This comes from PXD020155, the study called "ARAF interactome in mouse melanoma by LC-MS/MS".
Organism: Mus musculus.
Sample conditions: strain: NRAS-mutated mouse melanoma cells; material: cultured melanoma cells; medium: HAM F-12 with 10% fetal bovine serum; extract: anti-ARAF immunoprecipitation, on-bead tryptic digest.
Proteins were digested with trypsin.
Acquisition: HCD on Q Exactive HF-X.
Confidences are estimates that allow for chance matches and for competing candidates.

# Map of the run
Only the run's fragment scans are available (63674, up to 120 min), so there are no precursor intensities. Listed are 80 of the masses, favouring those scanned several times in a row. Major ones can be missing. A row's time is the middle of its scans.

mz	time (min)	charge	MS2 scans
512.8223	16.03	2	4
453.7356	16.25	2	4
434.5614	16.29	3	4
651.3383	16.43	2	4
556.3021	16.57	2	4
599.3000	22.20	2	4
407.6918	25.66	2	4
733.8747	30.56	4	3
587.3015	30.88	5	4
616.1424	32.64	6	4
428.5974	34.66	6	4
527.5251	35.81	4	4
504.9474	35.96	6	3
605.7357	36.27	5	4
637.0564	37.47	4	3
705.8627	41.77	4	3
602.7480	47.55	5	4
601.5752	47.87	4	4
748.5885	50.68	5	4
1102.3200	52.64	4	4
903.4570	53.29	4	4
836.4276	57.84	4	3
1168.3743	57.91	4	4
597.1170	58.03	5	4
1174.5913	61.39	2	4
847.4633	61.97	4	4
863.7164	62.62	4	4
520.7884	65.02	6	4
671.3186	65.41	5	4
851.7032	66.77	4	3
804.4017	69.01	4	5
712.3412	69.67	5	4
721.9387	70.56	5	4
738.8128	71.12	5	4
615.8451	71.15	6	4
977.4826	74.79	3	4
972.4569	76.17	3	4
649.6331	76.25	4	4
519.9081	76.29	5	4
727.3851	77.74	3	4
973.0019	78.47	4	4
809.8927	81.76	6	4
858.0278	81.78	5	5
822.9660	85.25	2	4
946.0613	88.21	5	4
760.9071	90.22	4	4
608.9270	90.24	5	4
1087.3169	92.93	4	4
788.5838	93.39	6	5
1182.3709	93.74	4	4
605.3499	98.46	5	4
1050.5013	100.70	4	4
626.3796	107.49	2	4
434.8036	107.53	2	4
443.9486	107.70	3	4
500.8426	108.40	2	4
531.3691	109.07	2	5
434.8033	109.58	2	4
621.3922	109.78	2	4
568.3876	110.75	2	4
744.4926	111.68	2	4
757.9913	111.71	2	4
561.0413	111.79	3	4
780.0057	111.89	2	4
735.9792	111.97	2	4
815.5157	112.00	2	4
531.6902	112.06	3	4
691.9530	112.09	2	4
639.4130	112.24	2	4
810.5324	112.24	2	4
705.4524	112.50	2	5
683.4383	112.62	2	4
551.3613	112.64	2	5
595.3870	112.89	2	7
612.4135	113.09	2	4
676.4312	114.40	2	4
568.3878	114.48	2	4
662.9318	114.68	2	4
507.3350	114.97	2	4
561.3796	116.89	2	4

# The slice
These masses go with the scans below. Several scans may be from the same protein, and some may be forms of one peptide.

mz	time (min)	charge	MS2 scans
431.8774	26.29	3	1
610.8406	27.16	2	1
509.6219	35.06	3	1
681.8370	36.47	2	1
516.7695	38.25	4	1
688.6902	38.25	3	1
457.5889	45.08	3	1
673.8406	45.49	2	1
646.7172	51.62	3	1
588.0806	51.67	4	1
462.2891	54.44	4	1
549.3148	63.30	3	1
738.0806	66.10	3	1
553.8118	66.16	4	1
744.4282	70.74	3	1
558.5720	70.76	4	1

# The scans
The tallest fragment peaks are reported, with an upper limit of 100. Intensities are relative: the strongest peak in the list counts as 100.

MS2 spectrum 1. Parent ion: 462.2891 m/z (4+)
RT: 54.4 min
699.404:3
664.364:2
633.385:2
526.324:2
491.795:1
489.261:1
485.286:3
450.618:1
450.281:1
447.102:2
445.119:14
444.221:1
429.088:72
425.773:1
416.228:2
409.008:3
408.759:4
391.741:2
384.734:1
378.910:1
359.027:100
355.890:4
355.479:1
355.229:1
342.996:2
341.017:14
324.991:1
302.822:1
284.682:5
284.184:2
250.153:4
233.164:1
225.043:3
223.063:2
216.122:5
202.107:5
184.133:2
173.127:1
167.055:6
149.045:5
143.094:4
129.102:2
Candidates: no reliable match

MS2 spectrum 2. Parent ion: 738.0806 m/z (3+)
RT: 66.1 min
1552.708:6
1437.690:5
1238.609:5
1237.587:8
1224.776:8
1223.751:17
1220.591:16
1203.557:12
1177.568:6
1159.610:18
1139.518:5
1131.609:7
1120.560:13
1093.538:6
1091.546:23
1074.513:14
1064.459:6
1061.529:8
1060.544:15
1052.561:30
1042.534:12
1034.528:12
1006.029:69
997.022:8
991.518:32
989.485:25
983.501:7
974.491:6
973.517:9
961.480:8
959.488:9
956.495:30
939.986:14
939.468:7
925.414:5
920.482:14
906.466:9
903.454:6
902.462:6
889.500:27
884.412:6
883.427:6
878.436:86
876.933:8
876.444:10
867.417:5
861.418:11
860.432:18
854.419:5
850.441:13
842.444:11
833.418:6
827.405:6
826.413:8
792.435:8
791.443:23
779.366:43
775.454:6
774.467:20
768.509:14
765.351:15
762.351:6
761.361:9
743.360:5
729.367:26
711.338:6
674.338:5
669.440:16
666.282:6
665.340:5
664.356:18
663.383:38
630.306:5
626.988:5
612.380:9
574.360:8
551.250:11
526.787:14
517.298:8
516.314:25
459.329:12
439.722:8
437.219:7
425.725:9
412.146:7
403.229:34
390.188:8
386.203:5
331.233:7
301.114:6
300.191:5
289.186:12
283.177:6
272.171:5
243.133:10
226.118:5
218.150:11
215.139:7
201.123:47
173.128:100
Candidates:
1. RFNVPDPYPGSTLVGLPRVK (fairly high, 90%)
From: G patch domain-containing protein 1 (Gpatch1, Q9DBM1)
Fragment annotation: 612.380: y(12) 2+ | 669.440: y(6) | 729.367: b(6) | 768.509: y(7) | 791.443: y(15)-NH3 2+ | 826.413: b(7) | 889.500: y(17)-NH3 2+ | 989.485: b(8) | 1223.751: y(12)
Likely interfering peptide: LGEHNIDVLEGNEQFINAAK, charge 3, m/z 737.71; its peaks: 218.150: y(2) | 289.186: y(3) | 403.229: y(4) | 516.314: y(5) | 663.383: y(6) | 779.366: b(7) | 878.436: b(8) | 920.482: y(8) | 991.518: b(9) | 1034.528: y(9) | 1091.546: y(10) | 1120.560: b(10) | 1220.591: y(11)

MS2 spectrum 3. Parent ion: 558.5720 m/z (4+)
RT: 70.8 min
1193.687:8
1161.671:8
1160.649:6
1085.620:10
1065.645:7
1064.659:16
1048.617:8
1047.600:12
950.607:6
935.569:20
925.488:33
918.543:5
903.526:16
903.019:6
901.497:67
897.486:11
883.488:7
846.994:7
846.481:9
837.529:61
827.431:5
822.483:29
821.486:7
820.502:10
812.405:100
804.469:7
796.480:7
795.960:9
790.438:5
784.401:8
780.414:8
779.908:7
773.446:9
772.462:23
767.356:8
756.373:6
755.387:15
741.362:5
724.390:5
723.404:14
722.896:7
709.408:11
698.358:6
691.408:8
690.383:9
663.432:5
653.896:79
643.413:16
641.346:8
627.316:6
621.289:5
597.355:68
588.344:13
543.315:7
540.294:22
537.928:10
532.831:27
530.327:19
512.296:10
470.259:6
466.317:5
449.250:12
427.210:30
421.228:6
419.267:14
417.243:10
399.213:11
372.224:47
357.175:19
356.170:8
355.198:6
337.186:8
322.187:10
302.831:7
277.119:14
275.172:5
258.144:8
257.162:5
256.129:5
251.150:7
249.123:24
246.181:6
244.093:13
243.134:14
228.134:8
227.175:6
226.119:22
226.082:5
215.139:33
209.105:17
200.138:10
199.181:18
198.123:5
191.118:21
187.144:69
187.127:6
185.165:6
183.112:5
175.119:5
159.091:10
Candidates:
1. AFAHITGGGLLENIPRVLPQK (high, 99%)
From: Trifunctional purine biosynthetic protein adenosine-3 (Gart, Q64737)
Fragment annotation: 187.144: internal-IT-CO | 191.118: a(2) | 198.123: internal-PQ-CO | 199.181: internal-LL-CO | 200.138: internal-NI-CO | 209.105: internal-AH | 215.139: internal-IT | 226.082: internal-EN-H2O | 226.119: internal-PQ | 227.175: internal-LL | 228.134: internal-NI | 243.134: internal-LE | 244.093: internal-EN | 251.150: internal-HI | 257.162: y(2)-H2O | 258.144: y(2)-NH3 | 275.172: y(2) | 322.187: internal-AHI | 355.198: y(3)-NH3 | 356.170: internal-FAH | 357.175: internal-LEN | 372.224: y(3) | 399.213: a(4) | 419.267: y(7) 2+ | 427.210: b(4) | 470.259: internal-LLEN | 512.296: a(5) | 532.831: y(9) 2+ | 540.294: b(5) | 588.344: y(10)-H2O 2+ | 597.355: y(10) 2+ | 641.346: b(6) | 653.896: y(11) 2+ | 698.358: b(7) | 755.387: b(8) | 795.960: y(15) 2+ | 812.405: b(9) | 820.502: y(7)-NH3 | 837.529: y(7) | 846.481: y(16) 2+ | 903.019: y(17) 2+ | 925.488: b(10) | 950.607: y(8) | 1064.659: y(9) | 1193.687: y(10)

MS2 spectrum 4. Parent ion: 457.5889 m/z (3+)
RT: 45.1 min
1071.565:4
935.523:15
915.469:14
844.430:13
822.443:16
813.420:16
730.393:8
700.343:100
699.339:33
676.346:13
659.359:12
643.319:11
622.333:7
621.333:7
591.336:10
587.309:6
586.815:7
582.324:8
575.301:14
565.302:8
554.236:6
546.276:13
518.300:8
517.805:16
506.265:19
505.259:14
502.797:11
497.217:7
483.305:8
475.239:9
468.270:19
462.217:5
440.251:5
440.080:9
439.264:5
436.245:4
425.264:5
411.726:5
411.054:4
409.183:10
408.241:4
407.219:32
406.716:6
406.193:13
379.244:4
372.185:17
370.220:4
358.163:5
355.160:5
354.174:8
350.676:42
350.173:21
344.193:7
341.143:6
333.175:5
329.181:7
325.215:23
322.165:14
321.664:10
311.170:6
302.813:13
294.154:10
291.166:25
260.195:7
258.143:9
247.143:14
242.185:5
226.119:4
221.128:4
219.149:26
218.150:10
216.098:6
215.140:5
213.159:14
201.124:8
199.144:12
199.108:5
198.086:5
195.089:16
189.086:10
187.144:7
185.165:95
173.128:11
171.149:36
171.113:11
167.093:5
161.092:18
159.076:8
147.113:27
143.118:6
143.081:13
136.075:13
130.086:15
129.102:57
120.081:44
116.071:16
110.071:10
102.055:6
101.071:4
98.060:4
Candidates:
1. KLPENLTLEDAK (fairly high, 90%)
From: Histone acetyltransferase KAT2A (Kat2a, Q9JHD2)
Fragment annotation: 102.055: E immonium | 129.102: y(1)-H2O | 130.086: y(1)-NH3 | 147.113: y(1) | 167.093: y(3) 2+ | 201.124: y(2)-NH3 | 218.150: y(2) | 242.185: b(2) | 333.175: y(3) | 462.217: y(4) | 565.302: b(5)-NH3 | 575.301: y(5) | 582.324: b(5) | 676.346: y(6)

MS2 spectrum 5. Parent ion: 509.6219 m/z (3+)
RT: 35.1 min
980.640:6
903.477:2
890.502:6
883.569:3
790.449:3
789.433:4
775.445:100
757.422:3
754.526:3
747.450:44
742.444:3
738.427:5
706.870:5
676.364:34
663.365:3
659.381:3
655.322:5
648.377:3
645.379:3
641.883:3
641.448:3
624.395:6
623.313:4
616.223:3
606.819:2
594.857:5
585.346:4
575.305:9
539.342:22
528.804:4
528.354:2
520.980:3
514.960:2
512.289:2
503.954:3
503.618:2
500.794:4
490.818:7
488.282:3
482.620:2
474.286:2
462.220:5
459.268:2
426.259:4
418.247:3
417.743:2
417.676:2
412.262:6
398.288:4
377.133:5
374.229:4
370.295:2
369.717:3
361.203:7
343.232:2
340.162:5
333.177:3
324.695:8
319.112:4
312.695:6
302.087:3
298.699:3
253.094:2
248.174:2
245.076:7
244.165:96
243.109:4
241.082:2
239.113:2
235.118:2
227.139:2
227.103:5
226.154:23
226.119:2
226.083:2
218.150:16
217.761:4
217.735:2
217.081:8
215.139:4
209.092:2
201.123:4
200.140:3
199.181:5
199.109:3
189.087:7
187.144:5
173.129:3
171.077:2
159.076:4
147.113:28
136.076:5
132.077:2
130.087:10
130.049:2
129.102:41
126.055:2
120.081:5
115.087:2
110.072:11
Against scan 4, the neutral mass is about 156.10 Da heavier. Recurring here: scan 4's y(1), y(2), y(3), y(4) and y(5). Shifted by that mass: scan 4's b(2) to 398.288 (b(3) here), b(5) to 738.427 (b(6) here).
Candidates:
1. RKLPENLTLEDAK (high, 99%)
From: Histone acetyltransferase KAT2A (Kat2a, Q9JHD2)
Fragment annotation: 129.102: y(1)-H2O | 130.087: y(1)-NH3 | 147.113: y(1) | 200.140: y(2)-H2O | 201.123: y(2)-NH3 | 218.150: y(2) | 248.174: b(4) 2+ | 312.695: b(5) 2+ | 333.177: y(3) | 361.203: b(6)-NH3 2+ | 369.717: b(6) 2+ | 370.295: a(3) | 398.288: b(3) | 417.743: b(7)-NH3 2+ | 426.259: b(7) 2+ | 462.220: y(4) | 503.618: p-H2O 3+ | 503.954: p-H2O 3+ isotope | 575.305: y(5) | 738.427: b(6) | 789.433: y(7) | 903.477: y(8)

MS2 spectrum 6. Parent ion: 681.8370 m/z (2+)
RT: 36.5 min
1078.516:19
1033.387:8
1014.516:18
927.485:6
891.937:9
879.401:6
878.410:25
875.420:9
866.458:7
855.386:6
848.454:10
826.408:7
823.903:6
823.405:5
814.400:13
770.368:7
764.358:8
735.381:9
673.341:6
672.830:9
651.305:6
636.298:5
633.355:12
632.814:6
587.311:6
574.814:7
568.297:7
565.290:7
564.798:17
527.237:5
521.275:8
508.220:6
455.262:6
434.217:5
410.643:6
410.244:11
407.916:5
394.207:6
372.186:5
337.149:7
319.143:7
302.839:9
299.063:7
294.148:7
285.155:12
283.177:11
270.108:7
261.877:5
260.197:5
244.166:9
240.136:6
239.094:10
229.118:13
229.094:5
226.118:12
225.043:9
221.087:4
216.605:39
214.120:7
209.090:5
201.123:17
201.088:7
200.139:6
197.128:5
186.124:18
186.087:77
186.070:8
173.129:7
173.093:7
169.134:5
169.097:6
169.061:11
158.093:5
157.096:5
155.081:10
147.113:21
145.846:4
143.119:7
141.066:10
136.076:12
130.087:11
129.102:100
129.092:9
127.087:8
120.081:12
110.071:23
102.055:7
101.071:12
Candidates:
1. ANVSINNENLM[+15.9949]K (high, 99%)
From: DNA-directed RNA polymerase I subunit RPA2 (Polr1b, P70700)
Fragment annotation: 102.055: E immonium | 129.102: y(1)-H2O | 130.087: y(1)-NH3 | 147.113: y(1) | 158.093: a(2) | 169.061: b(2)-NH3 | 186.087: b(2) | 285.155: b(3) | 294.148: y(2) | 372.186: b(4) | 521.275: y(4) | 672.830: p-H2O 2+ | 764.358: y(6) | 814.400: y(7)-CH4SO | 878.410: y(7) | 927.485: y(8)-CH4SO | 1014.516: y(9)-CH4SO | 1078.516: y(9)

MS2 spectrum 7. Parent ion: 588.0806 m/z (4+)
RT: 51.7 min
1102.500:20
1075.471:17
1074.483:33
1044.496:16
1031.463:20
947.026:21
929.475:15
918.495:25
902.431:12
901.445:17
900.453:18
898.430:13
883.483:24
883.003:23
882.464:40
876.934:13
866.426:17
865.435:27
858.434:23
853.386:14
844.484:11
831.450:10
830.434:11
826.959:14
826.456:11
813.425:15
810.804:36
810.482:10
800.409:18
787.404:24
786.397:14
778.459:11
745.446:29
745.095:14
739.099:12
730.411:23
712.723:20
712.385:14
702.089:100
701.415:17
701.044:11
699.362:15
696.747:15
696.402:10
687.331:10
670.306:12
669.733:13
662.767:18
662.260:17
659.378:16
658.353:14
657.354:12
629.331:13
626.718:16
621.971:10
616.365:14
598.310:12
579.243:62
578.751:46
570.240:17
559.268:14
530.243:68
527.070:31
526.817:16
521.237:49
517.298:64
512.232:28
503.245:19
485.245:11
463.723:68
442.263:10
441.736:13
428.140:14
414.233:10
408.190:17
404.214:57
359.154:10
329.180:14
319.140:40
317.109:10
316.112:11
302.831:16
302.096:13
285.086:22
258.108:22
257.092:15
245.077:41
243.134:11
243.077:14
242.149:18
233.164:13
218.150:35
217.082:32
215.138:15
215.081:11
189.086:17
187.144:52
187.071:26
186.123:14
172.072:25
Candidates:
1. TLNQQLTNHIRESLPTLRSK (fairly high, 90%)
From: Dynamin-2 (Dnm2, P39054)
Fragment annotation: 187.144: a(2) | 215.138: b(2) | 329.180: b(3) | 442.263: y(8)-H2O 2+ | 701.415: y(6) | 712.385: y(18) 3+ | 712.723: y(18) 3+ isotope | 826.456: y(14) 2+ | 826.959: y(14) 2+ isotope | 883.003: y(15) 2+ | 947.026: y(16) 2+

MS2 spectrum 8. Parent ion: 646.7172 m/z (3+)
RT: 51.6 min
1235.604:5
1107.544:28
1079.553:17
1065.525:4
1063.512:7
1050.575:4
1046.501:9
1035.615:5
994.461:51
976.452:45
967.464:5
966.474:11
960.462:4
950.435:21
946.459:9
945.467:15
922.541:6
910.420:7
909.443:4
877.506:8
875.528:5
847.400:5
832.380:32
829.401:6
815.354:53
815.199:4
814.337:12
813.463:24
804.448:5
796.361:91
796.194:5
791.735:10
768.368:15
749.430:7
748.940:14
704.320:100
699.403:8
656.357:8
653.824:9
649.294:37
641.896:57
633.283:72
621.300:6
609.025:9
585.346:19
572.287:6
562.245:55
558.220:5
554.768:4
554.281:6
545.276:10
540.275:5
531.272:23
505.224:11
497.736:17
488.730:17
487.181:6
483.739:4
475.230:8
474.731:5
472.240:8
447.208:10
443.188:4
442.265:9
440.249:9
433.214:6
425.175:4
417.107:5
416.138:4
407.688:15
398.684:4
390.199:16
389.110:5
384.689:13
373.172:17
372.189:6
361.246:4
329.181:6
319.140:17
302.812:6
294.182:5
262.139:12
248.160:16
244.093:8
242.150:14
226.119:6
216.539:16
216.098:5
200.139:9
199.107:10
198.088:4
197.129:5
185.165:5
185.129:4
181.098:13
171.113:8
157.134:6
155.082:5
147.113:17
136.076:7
Candidates:
1. LAKEVDPQGLRTIGVITK (fairly high, 90%)
From: Dynamin-2 (Dnm2, P39054) (or a close relative)
Fragment annotation: 147.113: y(1) | 157.134: a(2) | 185.129: b(2) | 248.160: y(2) | 361.246: y(3) | 442.265: b(4) | 585.346: y(16) 3+ | 609.025: y(17) 3+ | 641.896: y(12) 2+ | 656.357: b(6) | 699.403: y(13) 2+ | 748.940: y(14) 2+ | 804.448: y(15)-H2O 2+ | 813.463: y(15) 2+ | 877.506: y(16) 2+
Likely interfering peptide: FSREEFPTLQAAGDQDK, charge 3, m/z 646.98; its peaks: 262.139: y(2) | 390.199: y(3) | 505.224: y(4) | 562.245: y(5) | 633.283: y(6) | 649.294: b(5) | 704.320: y(7) | 796.361: b(6) | 832.380: y(8) | 945.467: y(9) | 994.461: b(8) | 1107.544: b(9) | 1235.604: b(10)

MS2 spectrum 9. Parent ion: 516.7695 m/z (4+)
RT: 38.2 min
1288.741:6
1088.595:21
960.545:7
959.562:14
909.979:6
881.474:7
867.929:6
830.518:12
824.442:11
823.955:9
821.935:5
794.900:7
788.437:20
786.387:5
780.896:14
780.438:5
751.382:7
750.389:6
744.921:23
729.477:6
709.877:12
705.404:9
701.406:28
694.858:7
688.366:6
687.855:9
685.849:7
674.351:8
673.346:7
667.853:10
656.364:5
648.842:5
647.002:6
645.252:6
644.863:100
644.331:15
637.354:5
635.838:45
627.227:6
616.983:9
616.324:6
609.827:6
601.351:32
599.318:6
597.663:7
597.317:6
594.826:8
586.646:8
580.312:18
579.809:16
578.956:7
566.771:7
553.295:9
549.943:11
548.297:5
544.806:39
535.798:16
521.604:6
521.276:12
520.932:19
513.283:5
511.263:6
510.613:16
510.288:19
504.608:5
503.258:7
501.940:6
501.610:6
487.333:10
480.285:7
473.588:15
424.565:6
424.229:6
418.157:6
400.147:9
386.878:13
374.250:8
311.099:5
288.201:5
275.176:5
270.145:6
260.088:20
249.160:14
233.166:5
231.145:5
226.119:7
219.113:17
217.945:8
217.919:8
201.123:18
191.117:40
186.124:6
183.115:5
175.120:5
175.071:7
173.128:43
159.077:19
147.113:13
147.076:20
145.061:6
Candidates:
1. ASSGDASSLSIEETNKLRAK (high, 99%)
From: U4/U6.U5 tri-snRNP-associated protein 1 (Sart1, Q9Z315)
Fragment annotation: 147.113: y(1) | 159.077: b(2) | 201.123: y(2)-NH3 | 260.088: internal-SGD | 374.250: y(3) | 400.147: b(5)-H2O | 418.157: b(5) | 480.285: y(8) 2+ | 487.333: y(4) | 535.798: y(9)-H2O 2+ | 544.806: y(9) 2+ | 601.351: y(10) 2+ | 644.863: y(11) 2+ | 645.252: b(8)-H2O | 701.406: y(12) 2+ | 729.477: y(6) | 744.921: y(13) 2+ | 788.437: y(14) 2+ | 823.955: y(15) 2+ | 830.518: y(7) | 881.474: y(16) 2+ | 909.979: y(17) 2+ | 959.562: y(8) | 1088.595: y(9)

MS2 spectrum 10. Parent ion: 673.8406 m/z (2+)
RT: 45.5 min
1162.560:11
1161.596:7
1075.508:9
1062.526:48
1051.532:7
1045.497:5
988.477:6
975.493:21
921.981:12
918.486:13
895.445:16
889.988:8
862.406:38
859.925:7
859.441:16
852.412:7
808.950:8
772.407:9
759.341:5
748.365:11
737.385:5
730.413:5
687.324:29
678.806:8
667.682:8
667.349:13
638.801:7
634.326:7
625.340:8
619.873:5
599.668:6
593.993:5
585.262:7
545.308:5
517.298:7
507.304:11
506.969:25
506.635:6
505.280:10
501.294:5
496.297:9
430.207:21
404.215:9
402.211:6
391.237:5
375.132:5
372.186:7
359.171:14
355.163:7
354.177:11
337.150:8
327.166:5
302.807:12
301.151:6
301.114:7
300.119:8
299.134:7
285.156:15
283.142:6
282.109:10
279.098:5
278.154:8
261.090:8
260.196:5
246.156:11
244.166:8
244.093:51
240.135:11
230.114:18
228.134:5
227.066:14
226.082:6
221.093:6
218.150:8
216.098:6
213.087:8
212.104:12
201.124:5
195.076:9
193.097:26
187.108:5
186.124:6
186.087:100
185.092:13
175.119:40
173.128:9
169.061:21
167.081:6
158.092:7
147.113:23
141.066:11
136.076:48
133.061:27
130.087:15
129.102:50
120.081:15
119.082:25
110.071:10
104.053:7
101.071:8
Compared with scan 6, this peptide measures about 15.99 Da lighter. Shared peaks include that scan's b(2), b(3), b(4) and y(1). Shifted by that mass: scan 6's y(2) to 278.154, y(4) to 505.280, y(6) to 748.365, y(7) to 862.406, y(9) to 1062.526.
Candidates:
1. ANVSINNENLMK (high, 99%)
From: DNA-directed RNA polymerase I subunit RPA2 (Polr1b, P70700)
Fragment annotation: 104.053: M immonium | 129.102: y(1)-H2O | 130.087: y(1)-NH3 | 147.113: y(1) | 158.092: a(2) | 169.061: b(2)-NH3 | 186.087: b(2) | 278.154: y(2) | 283.142: internal-NVS-H2O | 285.156: b(3) | 301.151: internal-NVS | 354.177: b(4)-H2O | 355.163: b(4)-NH3 | 372.186: b(4) | 391.237: y(3) | 505.280: y(4) | 634.326: y(5) | 748.365: y(6) | 862.406: y(7) | 975.493: y(8) | 1045.497: y(9)-NH3 | 1062.526: y(9) | 1161.596: y(10)
Likely interfering peptide: DQMEGSPNSSESFEHIAR, charge 3, m/z 674.29; its peaks: 175.119: y(1) | 244.093: b(2) | 246.156: y(2) | 375.132: b(3) | 496.297: y(4) | 625.340: y(5) | 772.407: y(6) | 859.441: y(7)

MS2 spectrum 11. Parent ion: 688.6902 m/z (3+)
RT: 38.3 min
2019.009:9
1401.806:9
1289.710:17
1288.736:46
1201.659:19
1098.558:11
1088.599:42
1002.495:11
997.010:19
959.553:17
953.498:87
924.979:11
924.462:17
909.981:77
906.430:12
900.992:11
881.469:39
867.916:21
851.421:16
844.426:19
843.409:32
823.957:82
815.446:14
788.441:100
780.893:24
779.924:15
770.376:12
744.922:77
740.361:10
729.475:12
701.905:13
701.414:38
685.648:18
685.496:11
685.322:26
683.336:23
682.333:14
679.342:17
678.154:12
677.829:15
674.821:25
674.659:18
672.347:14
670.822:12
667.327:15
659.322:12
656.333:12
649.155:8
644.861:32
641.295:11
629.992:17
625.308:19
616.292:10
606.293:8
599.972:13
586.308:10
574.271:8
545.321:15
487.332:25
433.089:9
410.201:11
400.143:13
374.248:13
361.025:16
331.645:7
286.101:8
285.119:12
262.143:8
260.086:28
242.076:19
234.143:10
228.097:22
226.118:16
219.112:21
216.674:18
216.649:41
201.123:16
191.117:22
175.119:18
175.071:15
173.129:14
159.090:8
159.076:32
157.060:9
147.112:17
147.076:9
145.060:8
Same neutral mass as scan 9, at another charge and at about the same time. Recurring here: that scan's y(9), y(11) 2+, y(12) 2+, y(13) 2+, y(14) 2+, y(15) 2+, y(16) 2+ and y(17) 2+.
Candidates:
1. ASSGDASSLSIEETNKLRAK (high, 99%)
From: U4/U6.U5 tri-snRNP-associated protein 1 (Sart1, Q9Z315)
Fragment annotation: 145.060: internal-SG | 147.076: internal-SS-CO | 147.112: y(1) | 157.060: internal-SS-H2O | 159.076: b(2) | 175.071: internal-SS | 201.123: y(2)-NH3 | 228.097: b(3)-H2O | 242.076: internal-SGD-H2O | 260.086: internal-SGD | 285.119: b(4)-H2O | 374.248: y(3) | 400.143: b(5)-H2O | 487.332: y(4) | 644.861: y(11) 2+ | 701.414: y(12) 2+ | 729.475: y(6) | 744.922: y(13) 2+ | 779.924: y(14)-NH3 2+ | 788.441: y(14) 2+ | 815.446: y(15)-NH3 2+ | 823.957: y(15) 2+ | 881.469: y(16) 2+ | 900.992: y(17)-H2O 2+ | 909.981: y(17) 2+ | 953.498: y(18) 2+ | 959.553: y(8) | 997.010: y(19) 2+ | 1088.599: y(9) | 1288.736: y(11) | 1401.806: y(12)

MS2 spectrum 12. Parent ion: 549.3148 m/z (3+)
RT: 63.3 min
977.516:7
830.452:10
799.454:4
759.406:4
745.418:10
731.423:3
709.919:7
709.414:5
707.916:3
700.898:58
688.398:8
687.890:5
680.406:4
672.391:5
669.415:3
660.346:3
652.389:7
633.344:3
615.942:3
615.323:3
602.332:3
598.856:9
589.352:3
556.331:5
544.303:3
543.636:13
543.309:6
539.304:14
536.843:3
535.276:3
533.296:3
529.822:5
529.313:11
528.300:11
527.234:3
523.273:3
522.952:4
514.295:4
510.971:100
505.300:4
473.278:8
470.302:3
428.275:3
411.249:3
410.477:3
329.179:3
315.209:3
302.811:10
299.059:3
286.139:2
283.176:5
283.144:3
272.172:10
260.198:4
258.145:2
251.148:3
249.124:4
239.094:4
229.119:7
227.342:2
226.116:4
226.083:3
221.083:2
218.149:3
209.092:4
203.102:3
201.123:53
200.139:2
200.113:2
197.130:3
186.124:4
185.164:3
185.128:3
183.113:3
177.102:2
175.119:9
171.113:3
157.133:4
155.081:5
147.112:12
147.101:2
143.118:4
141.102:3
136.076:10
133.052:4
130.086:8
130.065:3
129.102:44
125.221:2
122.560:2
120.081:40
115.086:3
Candidates:
1. DIGFRAVAFLQRPR (high, 99%)
From: Trifunctional purine biosynthetic protein adenosine-3 (Gart, Q64737)
Fragment annotation: 120.081: F immonium | 143.118: internal-IG-CO | 171.113: internal-IG | 175.119: y(1) | 201.123: a(2) | 229.119: b(2) | 258.145: a(3) | 272.172: y(2) | 286.139: b(3) | 411.249: y(3)-NH3 | 428.275: y(3) | 473.278: y(12) 3+ | 510.971: y(13) 3+ | 529.313: y(9) 2+ | 539.304: y(4)-NH3 | 543.309: p-H2O 3+ | 543.636: p-NH3 3+ | 556.331: y(4) | 598.856: y(10)-NH3 2+ | 652.389: y(5)-NH3 | 660.346: b(6) | 669.415: y(5) | 672.391: y(11)-NH3 2+ | 687.890: b(12) 2+ | 688.398: b(12) 2+ isotope | 700.898: y(12)-NH3 2+ | 709.414: y(12) 2+ | 709.919: y(12) 2+ isotope | 799.454: y(6)-NH3 | 830.452: b(8) | 977.516: b(9)

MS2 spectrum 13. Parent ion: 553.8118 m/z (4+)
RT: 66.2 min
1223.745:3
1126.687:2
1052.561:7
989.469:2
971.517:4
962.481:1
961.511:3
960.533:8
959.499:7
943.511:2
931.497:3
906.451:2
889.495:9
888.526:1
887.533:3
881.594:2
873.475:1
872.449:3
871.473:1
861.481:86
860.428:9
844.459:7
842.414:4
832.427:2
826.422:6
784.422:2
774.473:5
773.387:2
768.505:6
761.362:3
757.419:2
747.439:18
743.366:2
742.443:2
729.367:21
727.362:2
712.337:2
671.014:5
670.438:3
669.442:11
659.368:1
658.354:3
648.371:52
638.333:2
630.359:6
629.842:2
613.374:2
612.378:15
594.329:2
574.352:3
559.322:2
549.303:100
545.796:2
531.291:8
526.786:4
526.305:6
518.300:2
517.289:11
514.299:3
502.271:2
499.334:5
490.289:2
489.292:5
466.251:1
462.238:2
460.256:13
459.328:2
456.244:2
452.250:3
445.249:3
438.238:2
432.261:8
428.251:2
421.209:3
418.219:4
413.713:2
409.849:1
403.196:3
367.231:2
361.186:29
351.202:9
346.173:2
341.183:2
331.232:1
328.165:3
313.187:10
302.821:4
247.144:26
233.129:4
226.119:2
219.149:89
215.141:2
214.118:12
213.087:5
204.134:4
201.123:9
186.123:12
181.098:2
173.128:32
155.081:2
Same neutral mass and time as scan 2, whose b(6), b(7), b(8), y(6), y(7), y(12) and y(12) 2+ are here too. So it is probably the same peptide, though this scan can't settle it alone.
Candidates: no reliable match
A peptide near this m/z would explain some peaks: FVNVVPTFGK, charge 2, m/z 554.31; its peaks: 204.134: y(2) | 247.144: b(2) | 351.202: y(3) | 361.186: b(3) | 452.250: y(4) | 460.256: b(4) | 549.303: y(5) | 559.322: b(5) | 648.371: y(6) | 747.439: y(7) | 757.419: b(7) | 861.481: y(8) | 961.511: b(9)

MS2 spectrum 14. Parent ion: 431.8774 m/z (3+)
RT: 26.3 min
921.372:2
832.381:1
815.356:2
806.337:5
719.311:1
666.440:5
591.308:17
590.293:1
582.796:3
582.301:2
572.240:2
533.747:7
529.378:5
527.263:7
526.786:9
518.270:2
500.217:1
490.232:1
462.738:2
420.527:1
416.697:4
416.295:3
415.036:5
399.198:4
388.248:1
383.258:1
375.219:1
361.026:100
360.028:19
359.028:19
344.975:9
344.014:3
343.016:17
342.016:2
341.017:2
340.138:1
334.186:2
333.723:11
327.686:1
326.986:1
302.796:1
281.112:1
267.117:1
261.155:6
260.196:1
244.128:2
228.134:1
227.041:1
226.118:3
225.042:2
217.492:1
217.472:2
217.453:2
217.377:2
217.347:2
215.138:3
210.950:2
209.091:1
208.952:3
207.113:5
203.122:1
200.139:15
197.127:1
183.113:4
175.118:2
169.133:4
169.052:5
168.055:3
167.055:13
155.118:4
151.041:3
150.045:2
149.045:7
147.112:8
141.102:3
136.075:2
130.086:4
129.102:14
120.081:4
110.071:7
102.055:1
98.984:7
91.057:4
Candidates:
1. NISFGRDQDNK (fairly high, 90%)
From: Catenin delta-1 (Ctnnd1, P30999)
Fragment annotation: 120.081: F immonium | 129.102: y(1)-H2O | 130.086: y(1)-NH3 | 147.112: y(1) | 200.139: a(2) | 228.134: b(2) | 244.128: y(2)-NH3 | 261.155: y(2) | 416.697: y(7) 2+ | 490.232: y(8) 2+ | 533.747: y(9) 2+ | 590.293: y(10) 2+ | 815.356: y(7)-NH3 | 832.381: y(7)

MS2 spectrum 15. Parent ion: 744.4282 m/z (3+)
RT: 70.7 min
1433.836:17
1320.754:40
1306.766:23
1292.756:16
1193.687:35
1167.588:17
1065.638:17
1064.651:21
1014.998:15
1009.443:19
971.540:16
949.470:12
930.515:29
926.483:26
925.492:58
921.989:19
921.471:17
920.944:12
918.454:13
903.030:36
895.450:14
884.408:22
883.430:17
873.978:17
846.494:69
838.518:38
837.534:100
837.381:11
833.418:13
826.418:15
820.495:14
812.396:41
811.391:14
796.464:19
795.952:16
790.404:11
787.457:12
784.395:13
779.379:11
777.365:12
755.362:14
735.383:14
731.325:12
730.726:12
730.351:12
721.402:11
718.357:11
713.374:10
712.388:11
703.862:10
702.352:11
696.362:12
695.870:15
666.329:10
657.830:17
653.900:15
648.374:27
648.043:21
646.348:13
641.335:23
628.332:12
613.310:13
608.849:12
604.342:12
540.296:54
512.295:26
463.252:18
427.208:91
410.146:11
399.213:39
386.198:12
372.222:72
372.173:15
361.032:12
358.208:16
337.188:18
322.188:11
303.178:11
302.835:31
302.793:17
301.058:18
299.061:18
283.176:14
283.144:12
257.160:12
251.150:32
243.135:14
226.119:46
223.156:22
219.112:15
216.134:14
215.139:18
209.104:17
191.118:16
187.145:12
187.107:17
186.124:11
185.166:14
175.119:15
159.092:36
Same neutral mass as scan 3, at another charge and at about the same time. Shared peaks include that scan's b(10), y(3), y(7), y(9), y(10), y(11) 2+, y(16) 2+ and y(17) 2+.
Candidates:
1. AFAHITGGGLLENIPRVLPQK (high, 99%)
From: Trifunctional purine biosynthetic protein adenosine-3 (Gart, Q64737)
Fragment annotation: 191.118: a(2) | 219.112: b(2) | 257.160: y(2)-H2O | 322.188: internal-AHI | 372.222: y(3) | 399.213: a(4) | 427.208: b(4) | 463.252: b(10) 2+ | 512.295: a(5) | 540.296: b(5) | 641.335: b(6) | 648.043: y(18) 3+ | 648.374: y(18) 3+ isotope | 653.900: y(11) 2+ | 787.457: y(15)-NH3 2+ | 812.396: b(9) | 820.495: y(7)-NH3 | 837.534: y(7) | 846.494: y(16) 2+ | 873.978: b(17) 2+ | 903.030: y(17) 2+ | 925.492: b(10) | 930.515: b(18) 2+ | 1064.651: y(9) | 1193.687: y(10) | 1306.766: y(11)

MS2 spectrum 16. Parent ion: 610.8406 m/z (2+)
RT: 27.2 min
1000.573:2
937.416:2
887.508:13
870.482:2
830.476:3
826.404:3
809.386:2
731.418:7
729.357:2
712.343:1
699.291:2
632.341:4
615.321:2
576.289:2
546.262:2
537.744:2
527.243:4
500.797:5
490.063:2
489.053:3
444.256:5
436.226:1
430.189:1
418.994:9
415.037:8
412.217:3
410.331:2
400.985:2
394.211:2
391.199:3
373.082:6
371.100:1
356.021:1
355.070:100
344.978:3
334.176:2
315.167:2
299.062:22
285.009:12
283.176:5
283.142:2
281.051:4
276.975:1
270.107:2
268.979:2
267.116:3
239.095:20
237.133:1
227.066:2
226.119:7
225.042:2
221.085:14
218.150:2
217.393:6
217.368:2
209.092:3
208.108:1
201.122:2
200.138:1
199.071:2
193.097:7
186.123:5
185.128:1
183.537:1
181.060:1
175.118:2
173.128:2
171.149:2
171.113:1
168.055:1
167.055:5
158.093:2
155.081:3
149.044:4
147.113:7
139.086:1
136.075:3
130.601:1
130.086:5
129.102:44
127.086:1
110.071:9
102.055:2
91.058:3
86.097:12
Candidates:
1. GYIGVVNRSQK (high, 99%)
From: Dynamin-2 (Dnm2, P39054) (or a close relative)
Fragment annotation: 86.097: L/I immonium | 129.102: y(1)-H2O | 130.086: y(1)-NH3 | 136.075: Y immonium | 147.113: y(1) | 193.097: a(2) | 334.176: b(3) | 391.199: b(4) | 444.256: y(8) 2+ | 500.797: y(9) 2+ | 615.321: y(5)-NH3 | 632.341: y(5) | 731.418: y(6) | 830.476: y(7) | 870.482: y(8)-NH3 | 887.508: y(8) | 1000.573: y(9)

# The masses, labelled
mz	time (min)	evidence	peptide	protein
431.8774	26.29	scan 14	NISFGRDQDNK	Ctnnd1
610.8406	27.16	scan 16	GYIGVVNRSQK	Dnm2 (or a close relative)
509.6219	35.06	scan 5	RKLPENLTLEDAK	Kat2a
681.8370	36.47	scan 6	ANVSINNENLM[+15.9949]K	Polr1b
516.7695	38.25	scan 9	ASSGDASSLSIEETNKLRAK	Sart1
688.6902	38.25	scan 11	ASSGDASSLSIEETNKLRAK	Sart1
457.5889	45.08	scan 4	KLPENLTLEDAK	Kat2a
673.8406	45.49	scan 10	ANVSINNENLMK	Polr1b
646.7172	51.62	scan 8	LAKEVDPQGLRTIGVITK	Dnm2 (or a close relative)
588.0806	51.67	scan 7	TLNQQLTNHIRESLPTLRSK	Dnm2
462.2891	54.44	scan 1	not assigned	-
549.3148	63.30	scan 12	DIGFRAVAFLQRPR	Gart
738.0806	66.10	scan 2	RFNVPDPYPGSTLVGLPRVK	Gpatch1
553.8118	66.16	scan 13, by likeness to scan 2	RFNVPDPYPGSTLVGLPRVK	Gpatch1
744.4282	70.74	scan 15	AFAHITGGGLLENIPRVLPQK	Gart
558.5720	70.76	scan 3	AFAHITGGGLLENIPRVLPQK	Gart

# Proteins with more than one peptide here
- Scans 3, 12 and 15: 2 peptides of Trifunctional purine biosynthetic protein adenosine-3 (Gart, Q64737). These scans cover residues 420-433 and 677-697 of its 1010 residues.
- Scans 4 and 5: 2 peptides of Histone acetyltransferase KAT2A (Kat2a, Q9JHD2). These scans cover residues 427-439 of its 830 residues.
- Scans 7, 8 and 16: 3 peptides of Dynamin-2 (Dnm2, P39054). These scans cover residues 189-206, 230-240 and 280-299 of its 870 residues. 2 of the peptides could also come from a close relative.